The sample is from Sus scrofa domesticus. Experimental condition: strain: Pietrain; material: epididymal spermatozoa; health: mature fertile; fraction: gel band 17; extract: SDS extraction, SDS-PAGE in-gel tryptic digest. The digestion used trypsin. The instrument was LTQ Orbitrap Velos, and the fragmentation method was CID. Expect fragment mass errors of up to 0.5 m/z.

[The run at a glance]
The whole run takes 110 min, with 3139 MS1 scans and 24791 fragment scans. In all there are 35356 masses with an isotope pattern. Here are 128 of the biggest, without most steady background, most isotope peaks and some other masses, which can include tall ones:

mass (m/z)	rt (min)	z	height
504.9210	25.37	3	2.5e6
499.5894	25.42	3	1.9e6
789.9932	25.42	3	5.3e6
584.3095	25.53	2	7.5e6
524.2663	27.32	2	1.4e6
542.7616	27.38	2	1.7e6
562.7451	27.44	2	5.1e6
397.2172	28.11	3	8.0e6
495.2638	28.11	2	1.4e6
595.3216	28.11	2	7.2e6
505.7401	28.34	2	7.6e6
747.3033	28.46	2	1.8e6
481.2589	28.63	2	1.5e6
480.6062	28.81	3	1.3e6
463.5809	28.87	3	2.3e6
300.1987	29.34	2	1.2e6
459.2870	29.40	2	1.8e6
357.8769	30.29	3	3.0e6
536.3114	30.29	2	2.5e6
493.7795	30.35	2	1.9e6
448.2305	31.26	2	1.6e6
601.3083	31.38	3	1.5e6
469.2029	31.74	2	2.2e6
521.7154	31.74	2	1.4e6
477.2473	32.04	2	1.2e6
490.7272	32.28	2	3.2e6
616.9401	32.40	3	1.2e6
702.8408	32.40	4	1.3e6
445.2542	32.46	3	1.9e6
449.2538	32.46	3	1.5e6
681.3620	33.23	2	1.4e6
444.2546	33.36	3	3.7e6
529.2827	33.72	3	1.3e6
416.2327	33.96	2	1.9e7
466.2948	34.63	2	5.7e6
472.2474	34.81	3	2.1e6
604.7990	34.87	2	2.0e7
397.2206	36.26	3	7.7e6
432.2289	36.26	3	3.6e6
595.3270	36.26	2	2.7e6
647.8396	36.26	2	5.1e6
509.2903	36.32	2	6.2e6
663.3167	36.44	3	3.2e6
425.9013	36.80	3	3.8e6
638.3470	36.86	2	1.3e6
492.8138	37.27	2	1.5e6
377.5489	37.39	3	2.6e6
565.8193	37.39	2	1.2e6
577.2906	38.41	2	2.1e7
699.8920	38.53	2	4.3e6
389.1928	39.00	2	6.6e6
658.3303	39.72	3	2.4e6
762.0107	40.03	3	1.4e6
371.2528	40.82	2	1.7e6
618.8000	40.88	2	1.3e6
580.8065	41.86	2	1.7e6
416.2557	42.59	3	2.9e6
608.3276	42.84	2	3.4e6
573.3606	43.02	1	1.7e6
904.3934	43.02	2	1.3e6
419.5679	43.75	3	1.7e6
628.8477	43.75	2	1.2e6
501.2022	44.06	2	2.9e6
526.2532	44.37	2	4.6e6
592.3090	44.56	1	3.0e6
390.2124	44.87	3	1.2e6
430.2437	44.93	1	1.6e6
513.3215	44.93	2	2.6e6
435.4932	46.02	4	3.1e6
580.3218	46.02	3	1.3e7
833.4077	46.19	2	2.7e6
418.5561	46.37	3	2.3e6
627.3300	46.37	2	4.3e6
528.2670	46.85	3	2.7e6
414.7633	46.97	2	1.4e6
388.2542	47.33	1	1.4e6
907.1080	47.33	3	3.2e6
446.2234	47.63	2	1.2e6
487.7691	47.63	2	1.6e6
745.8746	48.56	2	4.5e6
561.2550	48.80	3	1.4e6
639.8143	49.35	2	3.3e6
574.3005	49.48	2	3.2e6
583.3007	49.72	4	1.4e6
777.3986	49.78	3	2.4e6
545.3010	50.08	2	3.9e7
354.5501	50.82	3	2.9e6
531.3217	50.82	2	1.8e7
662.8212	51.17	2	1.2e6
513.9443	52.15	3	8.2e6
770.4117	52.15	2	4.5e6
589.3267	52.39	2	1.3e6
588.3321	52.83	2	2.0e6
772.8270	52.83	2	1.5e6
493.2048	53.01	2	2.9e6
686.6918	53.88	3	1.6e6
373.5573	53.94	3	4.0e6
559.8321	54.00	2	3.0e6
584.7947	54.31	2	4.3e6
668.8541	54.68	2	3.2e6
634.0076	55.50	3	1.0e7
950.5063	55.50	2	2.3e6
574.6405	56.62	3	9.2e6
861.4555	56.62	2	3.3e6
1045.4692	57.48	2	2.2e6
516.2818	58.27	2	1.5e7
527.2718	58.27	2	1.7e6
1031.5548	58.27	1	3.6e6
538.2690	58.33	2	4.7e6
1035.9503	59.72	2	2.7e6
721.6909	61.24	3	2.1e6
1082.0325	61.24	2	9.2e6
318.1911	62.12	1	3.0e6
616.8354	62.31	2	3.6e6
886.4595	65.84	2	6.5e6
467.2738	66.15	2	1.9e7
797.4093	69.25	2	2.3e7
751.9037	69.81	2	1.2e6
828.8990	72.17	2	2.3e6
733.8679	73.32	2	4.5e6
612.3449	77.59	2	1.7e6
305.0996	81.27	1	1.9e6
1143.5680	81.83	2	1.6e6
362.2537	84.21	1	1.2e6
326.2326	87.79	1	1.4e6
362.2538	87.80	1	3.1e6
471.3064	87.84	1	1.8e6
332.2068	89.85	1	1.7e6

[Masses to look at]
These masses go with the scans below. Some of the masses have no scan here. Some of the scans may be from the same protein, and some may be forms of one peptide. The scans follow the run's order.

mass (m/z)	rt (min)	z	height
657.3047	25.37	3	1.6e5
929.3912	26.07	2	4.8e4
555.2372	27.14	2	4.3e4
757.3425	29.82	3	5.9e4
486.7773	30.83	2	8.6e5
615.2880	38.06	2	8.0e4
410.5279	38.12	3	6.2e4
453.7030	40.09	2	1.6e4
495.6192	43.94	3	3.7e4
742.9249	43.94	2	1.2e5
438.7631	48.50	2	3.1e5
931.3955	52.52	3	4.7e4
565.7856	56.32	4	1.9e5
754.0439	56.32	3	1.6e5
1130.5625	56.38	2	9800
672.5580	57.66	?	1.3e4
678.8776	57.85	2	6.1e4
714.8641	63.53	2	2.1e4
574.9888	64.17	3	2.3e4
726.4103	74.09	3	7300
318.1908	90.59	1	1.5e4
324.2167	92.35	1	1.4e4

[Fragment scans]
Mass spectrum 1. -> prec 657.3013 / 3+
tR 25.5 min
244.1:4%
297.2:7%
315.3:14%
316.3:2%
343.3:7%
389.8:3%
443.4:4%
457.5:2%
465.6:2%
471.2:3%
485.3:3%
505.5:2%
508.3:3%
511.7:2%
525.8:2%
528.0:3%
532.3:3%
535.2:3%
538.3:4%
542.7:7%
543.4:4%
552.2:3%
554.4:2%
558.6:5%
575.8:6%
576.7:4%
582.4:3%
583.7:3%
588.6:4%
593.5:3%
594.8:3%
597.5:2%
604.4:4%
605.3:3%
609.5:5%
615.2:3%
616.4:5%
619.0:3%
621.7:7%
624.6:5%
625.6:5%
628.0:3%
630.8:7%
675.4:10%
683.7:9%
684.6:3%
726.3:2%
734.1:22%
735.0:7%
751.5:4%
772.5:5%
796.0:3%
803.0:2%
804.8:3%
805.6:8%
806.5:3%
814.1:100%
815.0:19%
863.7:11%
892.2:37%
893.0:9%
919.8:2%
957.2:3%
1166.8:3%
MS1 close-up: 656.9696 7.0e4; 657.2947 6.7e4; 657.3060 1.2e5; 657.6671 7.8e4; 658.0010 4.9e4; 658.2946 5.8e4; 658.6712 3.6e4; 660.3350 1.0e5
Matched peaks: 511.7 (y8++) | 683.7 (y11++) | 734.1 (y12++) | 814.1 (y13++) | 863.7 (y14++) | 892.2 (y15++) | 244.1 (b3) | 343.3 (b4) | 315.3 (a4)
Hits:
1. GEGVC[Carbamidomethyl]TTQNSQQC[Carbamidomethyl]MLKK picked at isotope +1 (confidence 35%)
2. GEGVC[Carbamidomethyl]TTQN[Deamidated]SQQC[Carbamidomethyl]MLKK (confidence 30%)
3. GEGVC[Carbamidomethyl]TTQ[Deamidated]NSQQC[Carbamidomethyl]MLKK (confidence 15%)
From: Acrosomal vesicle protein 1 (ACRV1, D3K5J6)

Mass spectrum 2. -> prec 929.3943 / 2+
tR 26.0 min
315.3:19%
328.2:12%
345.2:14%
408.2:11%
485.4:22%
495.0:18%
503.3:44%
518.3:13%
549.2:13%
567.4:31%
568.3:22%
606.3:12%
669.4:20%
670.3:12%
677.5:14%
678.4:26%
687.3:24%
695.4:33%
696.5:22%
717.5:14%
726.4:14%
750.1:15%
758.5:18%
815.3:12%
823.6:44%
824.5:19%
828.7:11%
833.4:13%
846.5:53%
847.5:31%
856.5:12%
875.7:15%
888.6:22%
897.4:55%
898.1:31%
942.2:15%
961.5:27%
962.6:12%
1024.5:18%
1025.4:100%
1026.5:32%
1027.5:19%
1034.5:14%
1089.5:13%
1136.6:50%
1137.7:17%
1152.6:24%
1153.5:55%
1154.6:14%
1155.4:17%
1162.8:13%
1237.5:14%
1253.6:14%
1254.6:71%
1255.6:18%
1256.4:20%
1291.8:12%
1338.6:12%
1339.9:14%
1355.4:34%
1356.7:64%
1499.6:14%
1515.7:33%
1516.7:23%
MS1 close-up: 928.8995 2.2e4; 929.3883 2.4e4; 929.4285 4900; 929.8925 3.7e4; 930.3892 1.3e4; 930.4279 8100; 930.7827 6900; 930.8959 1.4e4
Matched peaks: 567.4 (y4) | 695.4 (y5) | 1025.4 (y8) | 1153.5 (y9) | 1254.6 (y10) | 1355.4 (y11) | 1515.7 (y12) | 758.5 (y12++) | 503.3 (b5) | 833.4 (b8) | 1034.5 (b10) | 549.2 (y4-H2O) | 1237.5 (y10-NH3) | 1338.6 (y11-NH3) | 485.4 (b5-H2O) | 687.3 (b7-H2O) | 815.3 (b8-H2O) | 315.3 (a4) | 677.5 (y5-H2O or a7) | 678.4 (y5-NH3 or y11++) | 1026.5 (y8 M+1) | 1154.6 (y9 M+1) | 1255.6 (y10 M+1) | 1516.7 (y12 M+1)
Hits:
1. GEGVC[Carbamidomethyl]TTQNSQ[Deamidated]QC[Carbamidomethyl]M[Oxidation]LK (confidence 45%)
2. GEGVC[Carbamidomethyl]TTQNSQQ[Deamidated]C[Carbamidomethyl]M[Oxidation]LK (confidence 35%)
3. GEGVC[Carbamidomethyl]TTQN[Deamidated]SQQC[Carbamidomethyl]M[Oxidation]LK (confidence 15%)
Positional isomers that this scan does not fully resolve.
From: Acrosomal vesicle protein 1 (ACRV1, D3K5J6)

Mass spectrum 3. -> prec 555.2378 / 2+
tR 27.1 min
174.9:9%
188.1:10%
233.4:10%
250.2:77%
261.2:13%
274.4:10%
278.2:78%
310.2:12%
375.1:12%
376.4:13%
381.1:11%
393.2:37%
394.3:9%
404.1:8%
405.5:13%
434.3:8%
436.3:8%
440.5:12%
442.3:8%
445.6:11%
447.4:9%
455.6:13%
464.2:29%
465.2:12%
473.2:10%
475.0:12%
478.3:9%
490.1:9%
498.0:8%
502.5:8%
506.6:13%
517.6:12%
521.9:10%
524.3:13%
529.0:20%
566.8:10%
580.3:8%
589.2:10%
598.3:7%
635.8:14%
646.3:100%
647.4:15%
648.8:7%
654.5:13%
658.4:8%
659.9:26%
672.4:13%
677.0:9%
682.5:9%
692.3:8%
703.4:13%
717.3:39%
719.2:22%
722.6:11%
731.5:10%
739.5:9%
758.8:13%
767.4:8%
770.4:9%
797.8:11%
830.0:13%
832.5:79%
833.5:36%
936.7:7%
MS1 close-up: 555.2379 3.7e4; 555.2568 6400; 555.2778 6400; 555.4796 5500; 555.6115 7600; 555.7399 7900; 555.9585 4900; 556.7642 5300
Matched peaks: 274.4 (y2) | 434.3 (y3) | 646.3 (y5) | 717.3 (y6) | 832.5 (y7) | 278.2 (b2) | 393.2 (b3) | 464.2 (b4) | 261.2 (b2-NH3) | 375.1 (b3-H2O) | 658.4 (b6-H2O) | 250.2 (a2) | 394.3 (b3 M+1) | 465.2 (b4 M+1) | 647.4 (y5 M+1) | 833.5 (y7 M+1)
Hits:
1. NYDAPDC[Carbamidomethyl]VR (confidence 99%)
From: 85/88 kDa calcium-independent phospholipase A2 (PLA2G6, A0A8D0SZ31)

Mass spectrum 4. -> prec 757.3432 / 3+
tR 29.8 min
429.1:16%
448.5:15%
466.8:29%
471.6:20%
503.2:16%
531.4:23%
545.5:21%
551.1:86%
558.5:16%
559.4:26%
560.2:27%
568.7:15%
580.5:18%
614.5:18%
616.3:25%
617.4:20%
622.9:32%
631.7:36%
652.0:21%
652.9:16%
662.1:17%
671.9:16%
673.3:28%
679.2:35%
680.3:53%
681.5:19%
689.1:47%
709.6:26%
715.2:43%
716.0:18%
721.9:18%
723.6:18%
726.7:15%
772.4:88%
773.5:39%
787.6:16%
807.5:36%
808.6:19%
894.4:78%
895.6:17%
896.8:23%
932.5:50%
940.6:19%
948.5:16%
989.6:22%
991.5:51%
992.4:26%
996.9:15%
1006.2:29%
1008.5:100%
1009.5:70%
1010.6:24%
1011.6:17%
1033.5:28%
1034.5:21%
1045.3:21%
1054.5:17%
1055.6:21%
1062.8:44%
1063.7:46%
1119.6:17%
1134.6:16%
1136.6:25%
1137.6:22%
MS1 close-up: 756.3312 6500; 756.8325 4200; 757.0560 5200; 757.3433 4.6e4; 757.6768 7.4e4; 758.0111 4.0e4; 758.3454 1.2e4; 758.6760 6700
Matched peaks: 551.1 (y4) | 679.2 (y5) | 807.5 (y6) | 894.4 (y7) | 1008.5 (y8) | 1136.6 (y9) | 568.7 (y9++) | 1055.6 (y18++) | 616.3 (b5) | 673.3 (b6) | 772.4 (b7) | 932.5 (b8) | 466.8 (b8++) | 1033.5 (b9) | 1134.6 (b10) | 631.7 (b11++) | 689.1 (b12++) | 940.6 (b16++) | 1006.2 (b17++) | 1062.8 (b18++) | 991.5 (y8-NH3) | 622.9 (b11-H2O++) | 773.5 (b7 M+1) | 808.6 (y6 M+1) | 895.6 (y7 M+1) | 992.4 (y8-NH3 M+1) | 1009.5 (y8 M+1) | 1034.5 (b9 M+1) | 1137.6 (y9 M+1)
Hits:
1. C[Carbamidomethyl]LRGEGVC[Carbamidomethyl]TTQNSQQC[Carbamidomethyl]MLK (confidence 99%)
From: Acrosomal vesicle protein 1 (ACRV1, D3K5J6)

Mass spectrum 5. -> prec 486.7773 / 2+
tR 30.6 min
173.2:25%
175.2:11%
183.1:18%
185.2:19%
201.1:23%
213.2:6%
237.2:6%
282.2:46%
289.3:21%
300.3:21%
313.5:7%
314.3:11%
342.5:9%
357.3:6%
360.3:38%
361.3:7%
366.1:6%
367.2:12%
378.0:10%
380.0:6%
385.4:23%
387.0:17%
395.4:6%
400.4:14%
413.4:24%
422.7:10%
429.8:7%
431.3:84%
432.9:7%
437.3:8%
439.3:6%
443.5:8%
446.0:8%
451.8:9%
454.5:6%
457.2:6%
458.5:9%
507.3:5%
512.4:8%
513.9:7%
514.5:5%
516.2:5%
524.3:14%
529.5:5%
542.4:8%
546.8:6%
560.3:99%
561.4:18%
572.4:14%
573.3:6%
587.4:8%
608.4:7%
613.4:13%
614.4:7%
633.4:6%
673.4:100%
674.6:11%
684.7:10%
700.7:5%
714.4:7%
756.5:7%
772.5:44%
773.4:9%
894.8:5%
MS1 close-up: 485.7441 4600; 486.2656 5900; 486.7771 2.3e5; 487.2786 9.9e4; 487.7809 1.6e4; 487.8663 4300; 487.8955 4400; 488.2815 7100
Matched peaks: 175.2 (y1) | 289.3 (y2) | 360.3 (y3) | 431.3 (y4) | 560.3 (y5) | 673.4 (y6) | 772.5 (y7) | 387.0 (y7++) | 201.1 (b2) | 300.3 (b3) | 413.4 (b4) | 542.4 (b5) | 613.4 (b6) | 183.1 (b2-H2O) | 282.2 (b3-H2O) | 395.4 (b4-H2O) | 524.3 (b5-H2O) | 173.2 (a2) | 361.3 (y3 M+1) | 561.4 (y5 M+1) | 614.4 (b6 M+1) | 674.6 (y6 M+1) | 773.4 (y7 M+1)
Hits:
1. VTVLEAANR (confidence 99%)
From: Amine oxidase (IL4I1, A0A8D0TQD1)

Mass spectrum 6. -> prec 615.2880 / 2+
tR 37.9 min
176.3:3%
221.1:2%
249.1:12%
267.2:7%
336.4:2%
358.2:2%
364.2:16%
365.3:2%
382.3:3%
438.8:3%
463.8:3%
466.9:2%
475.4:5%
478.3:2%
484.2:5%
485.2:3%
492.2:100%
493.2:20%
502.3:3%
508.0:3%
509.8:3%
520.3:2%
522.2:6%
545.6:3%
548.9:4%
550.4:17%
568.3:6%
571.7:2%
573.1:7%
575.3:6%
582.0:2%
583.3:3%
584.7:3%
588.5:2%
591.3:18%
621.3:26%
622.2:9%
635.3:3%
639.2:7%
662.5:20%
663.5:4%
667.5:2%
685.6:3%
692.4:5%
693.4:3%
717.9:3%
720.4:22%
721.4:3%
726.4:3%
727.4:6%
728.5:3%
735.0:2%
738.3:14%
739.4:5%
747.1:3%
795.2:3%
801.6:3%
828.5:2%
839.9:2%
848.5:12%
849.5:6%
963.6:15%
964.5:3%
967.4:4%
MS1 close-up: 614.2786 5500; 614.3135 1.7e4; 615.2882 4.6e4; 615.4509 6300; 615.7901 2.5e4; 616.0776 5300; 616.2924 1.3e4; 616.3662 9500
Matched peaks: 492.2 (y4) | 591.3 (y5) | 662.5 (y6) | 848.5 (y7) | 963.6 (y8) | 267.2 (b2) | 382.3 (b3) | 568.3 (b4) | 639.2 (b5) | 738.3 (b6) | 249.1 (b2-H2O) | 364.2 (b3-H2O) | 550.4 (b4-H2O) | 621.3 (b5-H2O) | 720.4 (b6-H2O) | 365.3 (b3-H2O M+1) | 493.2 (y4 M+1) | 622.2 (b5-H2O M+1) | 663.5 (y6 M+1) | 721.4 (b6-H2O M+1) | 739.4 (b6 M+1) | 849.5 (y7 M+1) | 964.5 (y8 M+1)
Hits:
1. EHDWAVPYGR (confidence 99%)
From: Amine oxidase (IL4I1, A0A8D0TQD1)

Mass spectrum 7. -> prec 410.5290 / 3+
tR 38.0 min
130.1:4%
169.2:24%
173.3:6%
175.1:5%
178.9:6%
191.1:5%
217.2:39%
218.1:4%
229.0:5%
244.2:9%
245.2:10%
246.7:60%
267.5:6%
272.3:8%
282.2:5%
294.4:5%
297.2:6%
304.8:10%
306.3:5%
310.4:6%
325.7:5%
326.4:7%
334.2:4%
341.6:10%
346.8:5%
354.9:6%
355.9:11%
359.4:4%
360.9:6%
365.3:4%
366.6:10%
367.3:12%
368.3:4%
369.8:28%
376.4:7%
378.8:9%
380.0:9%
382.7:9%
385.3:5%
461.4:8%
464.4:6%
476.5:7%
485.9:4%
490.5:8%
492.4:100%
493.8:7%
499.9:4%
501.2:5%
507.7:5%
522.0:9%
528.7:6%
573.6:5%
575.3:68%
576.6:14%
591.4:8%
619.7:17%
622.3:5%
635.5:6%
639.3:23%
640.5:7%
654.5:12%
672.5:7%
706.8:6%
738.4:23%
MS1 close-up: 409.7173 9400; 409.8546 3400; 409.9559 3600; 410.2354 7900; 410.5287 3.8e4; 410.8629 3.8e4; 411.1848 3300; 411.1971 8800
Same neutral mass as scan 6, at another charge and at about the same time. Recurring here: scan 6's b5, b6, y4 and y5.
Matched peaks: 175.1 (y1) | 492.4 (y4) | 246.7 (y4++) | 591.4 (y5) | 639.3 (b5) | 738.4 (b6) | 369.8 (b6++)
Hits:
1. EHDWAVPYGR (confidence 90%)
From: Amine oxidase (IL4I1, A0A8D0TQD1)

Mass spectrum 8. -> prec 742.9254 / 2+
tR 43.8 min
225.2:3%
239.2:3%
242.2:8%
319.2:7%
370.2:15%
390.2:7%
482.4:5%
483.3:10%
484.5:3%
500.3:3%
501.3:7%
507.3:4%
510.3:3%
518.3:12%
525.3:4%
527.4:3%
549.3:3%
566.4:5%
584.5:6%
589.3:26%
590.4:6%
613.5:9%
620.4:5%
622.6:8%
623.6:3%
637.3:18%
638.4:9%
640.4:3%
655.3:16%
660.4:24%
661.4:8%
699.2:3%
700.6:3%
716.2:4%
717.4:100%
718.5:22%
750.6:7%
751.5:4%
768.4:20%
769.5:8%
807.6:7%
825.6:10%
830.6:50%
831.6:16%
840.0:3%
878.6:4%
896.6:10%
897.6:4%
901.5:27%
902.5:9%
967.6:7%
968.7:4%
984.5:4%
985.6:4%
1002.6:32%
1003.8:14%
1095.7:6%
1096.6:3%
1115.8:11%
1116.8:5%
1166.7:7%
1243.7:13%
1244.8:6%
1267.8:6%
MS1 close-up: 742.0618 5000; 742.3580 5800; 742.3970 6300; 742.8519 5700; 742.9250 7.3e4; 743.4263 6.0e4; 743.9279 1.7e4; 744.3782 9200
Matched peaks: 319.2 (y3) | 390.2 (y4) | 518.3 (y5) | 589.3 (y6) | 660.4 (y7) | 717.4 (y8) | 830.6 (y9) | 901.5 (y10) | 1002.6 (y11) | 1115.8 (y12) | 1243.7 (y13) | 622.6 (y13++) | 242.2 (b2) | 370.2 (b3) | 483.3 (b4) | 584.5 (b5) | 655.3 (b6) | 768.4 (b7) | 825.6 (b8) | 896.6 (b9) | 967.6 (b10) | 1095.7 (b11) | 1166.7 (b12) | 1267.8 (b13) | 500.3 (y5-H2O) | 501.3 (y5-NH3) | 984.5 (y11-H2O) | 613.5 (y13-H2O++) | 225.2 (b2-NH3) | 566.4 (b5-H2O) | 637.3 (b6-H2O) | 750.6 (b7-H2O) | 807.6 (b8-H2O) | 878.6 (b9-H2O) | 484.5 (b4 M+1) | 590.4 (y6 M+1) | 661.4 (y7 M+1) | 718.5 (y8 M+1) | 769.5 (b7 M+1) | 831.6 (y9 M+1) | 897.6 (b9 M+1) | 902.5 (y10 M+1) | 968.7 (b10 M+1) | 1003.8 (y11 M+1) | 1096.6 (b11 M+1) | 1116.8 (y12 M+1) | 1244.8 (y13 M+1)
Hits:
1. IQQLTALGAAQATAK (confidence 99%)
From: Prefoldin subunit 5 (PFDN5, A0A4X1WBA6)

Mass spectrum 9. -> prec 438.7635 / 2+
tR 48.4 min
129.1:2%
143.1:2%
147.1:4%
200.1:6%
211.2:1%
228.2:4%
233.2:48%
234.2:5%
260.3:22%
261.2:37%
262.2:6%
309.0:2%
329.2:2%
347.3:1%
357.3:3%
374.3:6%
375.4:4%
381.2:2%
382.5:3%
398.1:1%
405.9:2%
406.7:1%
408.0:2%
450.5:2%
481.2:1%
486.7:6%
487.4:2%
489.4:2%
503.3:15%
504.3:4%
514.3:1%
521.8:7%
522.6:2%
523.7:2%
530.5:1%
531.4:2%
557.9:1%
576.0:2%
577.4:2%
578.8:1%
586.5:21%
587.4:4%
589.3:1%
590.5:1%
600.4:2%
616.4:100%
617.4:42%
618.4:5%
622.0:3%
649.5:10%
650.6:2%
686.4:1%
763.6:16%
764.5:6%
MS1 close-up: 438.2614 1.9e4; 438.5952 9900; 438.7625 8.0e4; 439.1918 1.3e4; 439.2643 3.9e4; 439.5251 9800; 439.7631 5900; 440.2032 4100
Matched peaks: 147.1 (y1) | 260.3 (y2) | 503.3 (y4) | 616.4 (y5) | 763.6 (y6) | 261.2 (b2) | 374.3 (b3) | 129.1 (y1-H2O) | 600.4 (b5-NH3) | 233.2 (a2) | 504.3 (y4 M+1) | 764.5 (y6 M+1)
Hits:
1. IFLQDIK (confidence 90%)
From: Ferritin (FTH1, A0A8D1KMQ5)

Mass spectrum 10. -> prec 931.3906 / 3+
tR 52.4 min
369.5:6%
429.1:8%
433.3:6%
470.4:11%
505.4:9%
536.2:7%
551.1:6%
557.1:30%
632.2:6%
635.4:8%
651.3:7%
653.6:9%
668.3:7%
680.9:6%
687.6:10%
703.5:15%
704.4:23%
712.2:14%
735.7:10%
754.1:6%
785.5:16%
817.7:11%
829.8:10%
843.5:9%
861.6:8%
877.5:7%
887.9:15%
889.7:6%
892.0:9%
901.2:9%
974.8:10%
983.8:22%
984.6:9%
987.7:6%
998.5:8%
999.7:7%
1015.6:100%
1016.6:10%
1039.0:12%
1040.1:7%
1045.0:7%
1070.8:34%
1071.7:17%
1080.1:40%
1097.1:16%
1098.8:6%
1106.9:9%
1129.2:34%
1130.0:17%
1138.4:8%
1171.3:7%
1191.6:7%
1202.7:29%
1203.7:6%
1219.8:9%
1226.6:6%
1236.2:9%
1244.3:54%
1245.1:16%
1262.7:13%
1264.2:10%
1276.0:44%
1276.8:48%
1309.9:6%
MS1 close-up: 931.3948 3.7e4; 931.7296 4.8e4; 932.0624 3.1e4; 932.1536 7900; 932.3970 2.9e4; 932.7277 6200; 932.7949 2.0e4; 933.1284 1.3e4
Matched peaks: 470.4 (y4) | 557.1 (y5) | 704.4 (y6) | 817.7 (y7) | 785.5 (y13++) | 1015.6 (y17++) | 1129.2 (y19++) | 1202.7 (y20++) | 1276.0 (y21++) | 536.2 (b4) | 635.4 (b5) | 1045.0 (b17++) | 1309.9 (b22++)
Hits:
1. LQFM[Oxidation]VQGC[Carbamidomethyl]ENM[Dioxidation]C[Carbamidomethyl]PSMNLFSHGTR (confidence 65%)
2. LQFM[Oxidation]VQGC[Carbamidomethyl]ENMC[Carbamidomethyl]PSM[Dioxidation]NLFSHGTR (confidence 20%)
Positional isomers that this scan does not fully resolve.
From: Acrosomal vesicle protein 1 (ACRV1, D3K5J6)

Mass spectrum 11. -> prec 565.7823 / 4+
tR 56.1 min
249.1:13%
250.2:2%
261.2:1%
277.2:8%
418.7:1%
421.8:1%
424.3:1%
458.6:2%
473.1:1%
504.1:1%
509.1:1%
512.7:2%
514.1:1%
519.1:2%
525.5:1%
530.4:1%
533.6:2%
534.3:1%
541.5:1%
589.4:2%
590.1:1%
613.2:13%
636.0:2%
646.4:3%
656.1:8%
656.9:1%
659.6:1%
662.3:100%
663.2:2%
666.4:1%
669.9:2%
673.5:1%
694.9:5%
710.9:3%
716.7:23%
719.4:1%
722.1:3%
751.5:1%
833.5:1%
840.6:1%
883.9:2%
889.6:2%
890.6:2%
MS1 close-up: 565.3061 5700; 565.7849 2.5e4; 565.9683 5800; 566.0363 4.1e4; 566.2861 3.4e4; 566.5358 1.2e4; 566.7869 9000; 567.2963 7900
Matched peaks: 646.4 (y6) | 889.6 (y8) | 636.0 (y11++) | 722.1 (y13++) | 589.4 (y16+++) | 613.2 (y17+++) | 662.3 (y18+++) | 716.7 (y19+++) | 277.2 (b2) | 656.1 (y18-H2O+++) | 249.1 (a2)
Hits:
1. IYFAGEHTAFPHGWVETAVK (confidence 95%)
From: Amine oxidase (IL4I1, A0A8D0TQD1)

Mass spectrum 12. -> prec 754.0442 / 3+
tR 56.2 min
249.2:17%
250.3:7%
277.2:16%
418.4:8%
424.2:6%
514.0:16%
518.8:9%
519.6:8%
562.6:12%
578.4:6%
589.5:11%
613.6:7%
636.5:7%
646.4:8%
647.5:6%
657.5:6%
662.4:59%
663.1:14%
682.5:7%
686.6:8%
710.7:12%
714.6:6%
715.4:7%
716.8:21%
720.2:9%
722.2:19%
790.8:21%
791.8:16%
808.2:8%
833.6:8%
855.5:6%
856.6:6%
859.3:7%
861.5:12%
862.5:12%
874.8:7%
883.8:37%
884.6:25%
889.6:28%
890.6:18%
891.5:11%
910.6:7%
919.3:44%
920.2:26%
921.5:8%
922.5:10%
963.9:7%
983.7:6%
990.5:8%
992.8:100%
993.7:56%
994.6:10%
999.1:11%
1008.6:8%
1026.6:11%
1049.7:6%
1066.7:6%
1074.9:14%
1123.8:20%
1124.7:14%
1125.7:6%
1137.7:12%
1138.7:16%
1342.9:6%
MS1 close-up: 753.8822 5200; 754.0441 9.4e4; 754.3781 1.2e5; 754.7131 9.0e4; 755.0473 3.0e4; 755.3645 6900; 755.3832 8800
The same neutral mass as scan 11, in a different charge state and at about the same time. Recurring here: that scan's b2, y6, y8, y13++, y16+++, y18+++ and y19+++.
Matched peaks: 418.4 (y4) | 646.4 (y6) | 889.6 (y8) | 1026.6 (y9) | 514.0 (y9++) | 1123.8 (y10) | 562.6 (y10++) | 722.2 (y13++) | 790.8 (y14++) | 883.8 (y16++) | 589.5 (y16+++) | 919.3 (y17++) | 992.8 (y18++) | 662.4 (y18+++) | 716.8 (y19+++) | 277.2 (b2) | 424.2 (b3) | 990.5 (b9) | 1137.7 (b10) | 686.6 (b12++) | 808.2 (b14++) | 983.7 (y18-H2O++) | 999.1 (b18-H2O++) | 249.2 (a2) | 890.6 (y8 M+1) | 1124.7 (y10 M+1)
Hits:
1. IYFAGEHTAFPHGWVETAVK (confidence 99%)
From: Amine oxidase (IL4I1, A0A8D0TQD1)

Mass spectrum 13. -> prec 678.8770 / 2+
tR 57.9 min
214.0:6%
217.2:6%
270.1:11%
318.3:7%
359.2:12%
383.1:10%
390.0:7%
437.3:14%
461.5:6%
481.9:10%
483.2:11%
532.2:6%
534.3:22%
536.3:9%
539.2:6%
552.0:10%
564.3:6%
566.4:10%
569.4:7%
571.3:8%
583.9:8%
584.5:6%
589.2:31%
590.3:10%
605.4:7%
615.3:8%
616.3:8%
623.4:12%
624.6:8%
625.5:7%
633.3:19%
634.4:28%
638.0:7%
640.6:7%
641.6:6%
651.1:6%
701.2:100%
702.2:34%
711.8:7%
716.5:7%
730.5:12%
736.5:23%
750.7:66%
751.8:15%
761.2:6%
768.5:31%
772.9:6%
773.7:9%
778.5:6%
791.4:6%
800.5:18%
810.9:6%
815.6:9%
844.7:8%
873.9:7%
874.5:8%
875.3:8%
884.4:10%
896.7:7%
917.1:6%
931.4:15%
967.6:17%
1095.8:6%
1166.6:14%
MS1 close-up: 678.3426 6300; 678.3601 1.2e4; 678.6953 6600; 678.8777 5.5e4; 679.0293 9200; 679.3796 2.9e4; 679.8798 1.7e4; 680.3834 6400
Against scan 8, the neutral mass is about 128.10 Da lighter. The peaks in common include that scan's b4, b7, b10 and b12. Moved by the same mass: scan 8's y7 to 532.2 (y6 here), y8 to 589.2 (y7 here), y11 to 874.5 (y10 here).
Matched peaks: 532.2 (y6) | 589.2 (y7) | 874.5 (y10) | 483.2 (b4) | 768.5 (b7) | 967.6 (b10) | 1166.6 (b12) | 571.3 (y7-H2O) | 566.4 (b5-H2O) | 214.0 (a2) | 590.3 (y7 M+1)
Hits:
1. IQQLTALGAAQATA (confidence 99%)
From: Prefoldin subunit 5 (PFDN5, A0A4X1WBA6)

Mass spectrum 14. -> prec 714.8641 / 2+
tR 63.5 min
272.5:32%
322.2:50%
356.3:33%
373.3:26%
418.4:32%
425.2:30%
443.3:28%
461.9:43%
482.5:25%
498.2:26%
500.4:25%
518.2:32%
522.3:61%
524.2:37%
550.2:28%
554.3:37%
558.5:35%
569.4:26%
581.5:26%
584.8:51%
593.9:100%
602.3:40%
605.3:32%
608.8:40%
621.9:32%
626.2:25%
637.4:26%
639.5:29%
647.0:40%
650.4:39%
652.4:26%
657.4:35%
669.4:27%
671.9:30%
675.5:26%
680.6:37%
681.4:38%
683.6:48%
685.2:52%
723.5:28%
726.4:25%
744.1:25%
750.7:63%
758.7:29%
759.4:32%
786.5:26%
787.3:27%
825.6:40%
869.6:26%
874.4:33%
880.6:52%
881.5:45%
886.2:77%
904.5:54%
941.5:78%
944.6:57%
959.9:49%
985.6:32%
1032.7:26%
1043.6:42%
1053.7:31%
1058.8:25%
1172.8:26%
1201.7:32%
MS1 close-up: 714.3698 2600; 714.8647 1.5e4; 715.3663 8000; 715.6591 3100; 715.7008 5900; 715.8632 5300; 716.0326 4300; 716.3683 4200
Matched peaks: nothing assigned
Hits: unknown

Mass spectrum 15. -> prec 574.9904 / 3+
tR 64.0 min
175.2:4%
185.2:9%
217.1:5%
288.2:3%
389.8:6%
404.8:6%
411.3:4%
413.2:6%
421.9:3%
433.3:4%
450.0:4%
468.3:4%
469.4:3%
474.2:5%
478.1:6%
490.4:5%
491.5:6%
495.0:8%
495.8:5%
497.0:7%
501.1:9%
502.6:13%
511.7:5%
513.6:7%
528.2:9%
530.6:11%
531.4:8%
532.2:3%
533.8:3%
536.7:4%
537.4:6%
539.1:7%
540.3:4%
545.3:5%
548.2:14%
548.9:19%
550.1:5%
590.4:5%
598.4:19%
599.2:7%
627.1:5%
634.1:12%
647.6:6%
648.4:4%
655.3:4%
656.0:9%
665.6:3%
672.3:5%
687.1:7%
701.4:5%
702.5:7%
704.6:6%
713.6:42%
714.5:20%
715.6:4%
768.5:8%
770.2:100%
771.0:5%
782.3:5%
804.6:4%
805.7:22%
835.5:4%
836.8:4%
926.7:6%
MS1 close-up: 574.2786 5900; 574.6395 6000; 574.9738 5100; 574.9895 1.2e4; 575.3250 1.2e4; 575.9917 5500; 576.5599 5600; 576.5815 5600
Matched peaks: 175.2 (y1) | 548.9 (y10++) | 598.4 (y11++) | 656.0 (y12++) | 713.6 (y13++) | 770.2 (y14++) | 805.7 (y15++) | 185.2 (b2) | 413.2 (b4) | 528.2 (b5)
Hits:
1. LALN[Deamidated]DVAALHGPIVYR (confidence 99%)
From: Amine oxidase (IL4I1, A0A8D0TQD1)

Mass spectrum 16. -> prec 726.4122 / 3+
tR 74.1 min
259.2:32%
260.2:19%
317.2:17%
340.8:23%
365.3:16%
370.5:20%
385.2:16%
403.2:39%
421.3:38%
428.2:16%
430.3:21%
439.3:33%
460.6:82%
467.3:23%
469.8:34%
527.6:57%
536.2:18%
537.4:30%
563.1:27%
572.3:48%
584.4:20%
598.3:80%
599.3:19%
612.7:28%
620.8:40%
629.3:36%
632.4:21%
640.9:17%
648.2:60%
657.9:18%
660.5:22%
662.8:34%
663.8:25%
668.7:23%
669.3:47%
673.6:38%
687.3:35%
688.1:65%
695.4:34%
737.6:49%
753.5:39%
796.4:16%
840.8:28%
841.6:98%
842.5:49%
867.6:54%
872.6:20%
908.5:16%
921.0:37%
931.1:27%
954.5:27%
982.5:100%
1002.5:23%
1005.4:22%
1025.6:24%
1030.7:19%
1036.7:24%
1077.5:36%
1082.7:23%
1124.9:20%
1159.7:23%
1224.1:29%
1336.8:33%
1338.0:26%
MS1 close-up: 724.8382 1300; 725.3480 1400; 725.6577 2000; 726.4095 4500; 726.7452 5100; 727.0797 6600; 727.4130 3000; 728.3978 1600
Compared with scan 15, the neutral mass is about 454.27 Da heavier. The peaks in common include scan 15's y11++. Moved by the same mass: scan 15's b4 to 867.6 (b8 here), b5 to 982.5 (b9 here).
Matched peaks: 841.6 (y7) | 421.3 (y7++) | 954.5 (y8) | 1025.6 (y9) | 598.3 (y11++) | 753.5 (b7) | 867.6 (b8) | 982.5 (b9) | 612.7 (b12++) | 1336.8 (b13) | 669.3 (b13++) | 737.6 (b14++) | 921.0 (b18++) | 1002.5 (b19++) | 537.4 (y15+++ or b16-H2O+++) | 842.5 (y7 M+1)
Hits:
1. DALRLALNDVAALHGPIVYR (confidence 90%)
From: Amine oxidase (IL4I1, A0A8D0TQD1)

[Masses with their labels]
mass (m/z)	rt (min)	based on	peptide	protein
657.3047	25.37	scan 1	GEGVC[Carbamidomethyl]TTQNSQQC[Carbamidomethyl]MLKK picked at isotope +1 (modification uncertain)	ACRV1
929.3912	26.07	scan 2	GEGVC[Carbamidomethyl]TTQNSQ[Deamidated]QC[Carbamidomethyl]M[Oxidation]LK (site uncertain)	ACRV1
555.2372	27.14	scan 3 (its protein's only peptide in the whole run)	NYDAPDC[Carbamidomethyl]VR	PLA2G6 (rests on one peptide)
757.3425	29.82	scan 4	C[Carbamidomethyl]LRGEGVC[Carbamidomethyl]TTQNSQQC[Carbamidomethyl]MLK	ACRV1
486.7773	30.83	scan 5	VTVLEAANR	IL4I1
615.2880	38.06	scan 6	EHDWAVPYGR	IL4I1
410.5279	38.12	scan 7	EHDWAVPYGR	IL4I1
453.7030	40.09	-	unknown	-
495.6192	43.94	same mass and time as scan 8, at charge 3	IQQLTALGAAQATAK	PFDN5
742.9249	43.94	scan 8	IQQLTALGAAQATAK	PFDN5
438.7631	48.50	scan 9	IFLQDIK	FTH1
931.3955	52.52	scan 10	LQFM[Oxidation]VQGC[Carbamidomethyl]ENM[Dioxidation]C[Carbamidomethyl]PSMNLFSHGTR (site uncertain)	ACRV1
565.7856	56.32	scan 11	IYFAGEHTAFPHGWVETAVK	IL4I1
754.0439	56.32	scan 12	IYFAGEHTAFPHGWVETAVK	IL4I1
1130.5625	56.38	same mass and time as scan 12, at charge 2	IYFAGEHTAFPHGWVETAVK	IL4I1
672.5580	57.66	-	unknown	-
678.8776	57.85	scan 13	IQQLTALGAAQATA	PFDN5
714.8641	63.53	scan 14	unknown	-
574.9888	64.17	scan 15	LALN[Deamidated]DVAALHGPIVYR	IL4I1
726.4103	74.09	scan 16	DALRLALNDVAALHGPIVYR	IL4I1
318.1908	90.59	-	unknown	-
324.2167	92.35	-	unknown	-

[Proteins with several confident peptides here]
- Scans 1, 2, 4 and 10: 4 peptides of Acrosomal vesicle protein 1 (ACRV1, D3K5J6). These scans cover residues 209-228 and 235-257 of its 272 residues.
- Scans 5, 6, 7, 11, 12, 15 and 16: 5 peptides of Amine oxidase (IL4I1, A0A8D0TQD1). These scans cover residues 94-102, 423-442 and 480-509 of its 578 residues.
- Scans 8 and 13: 2 peptides of Prefoldin subunit 5 (PFDN5, A0A4X1WBA6). These scans cover residues 139-153 of its 154 residues.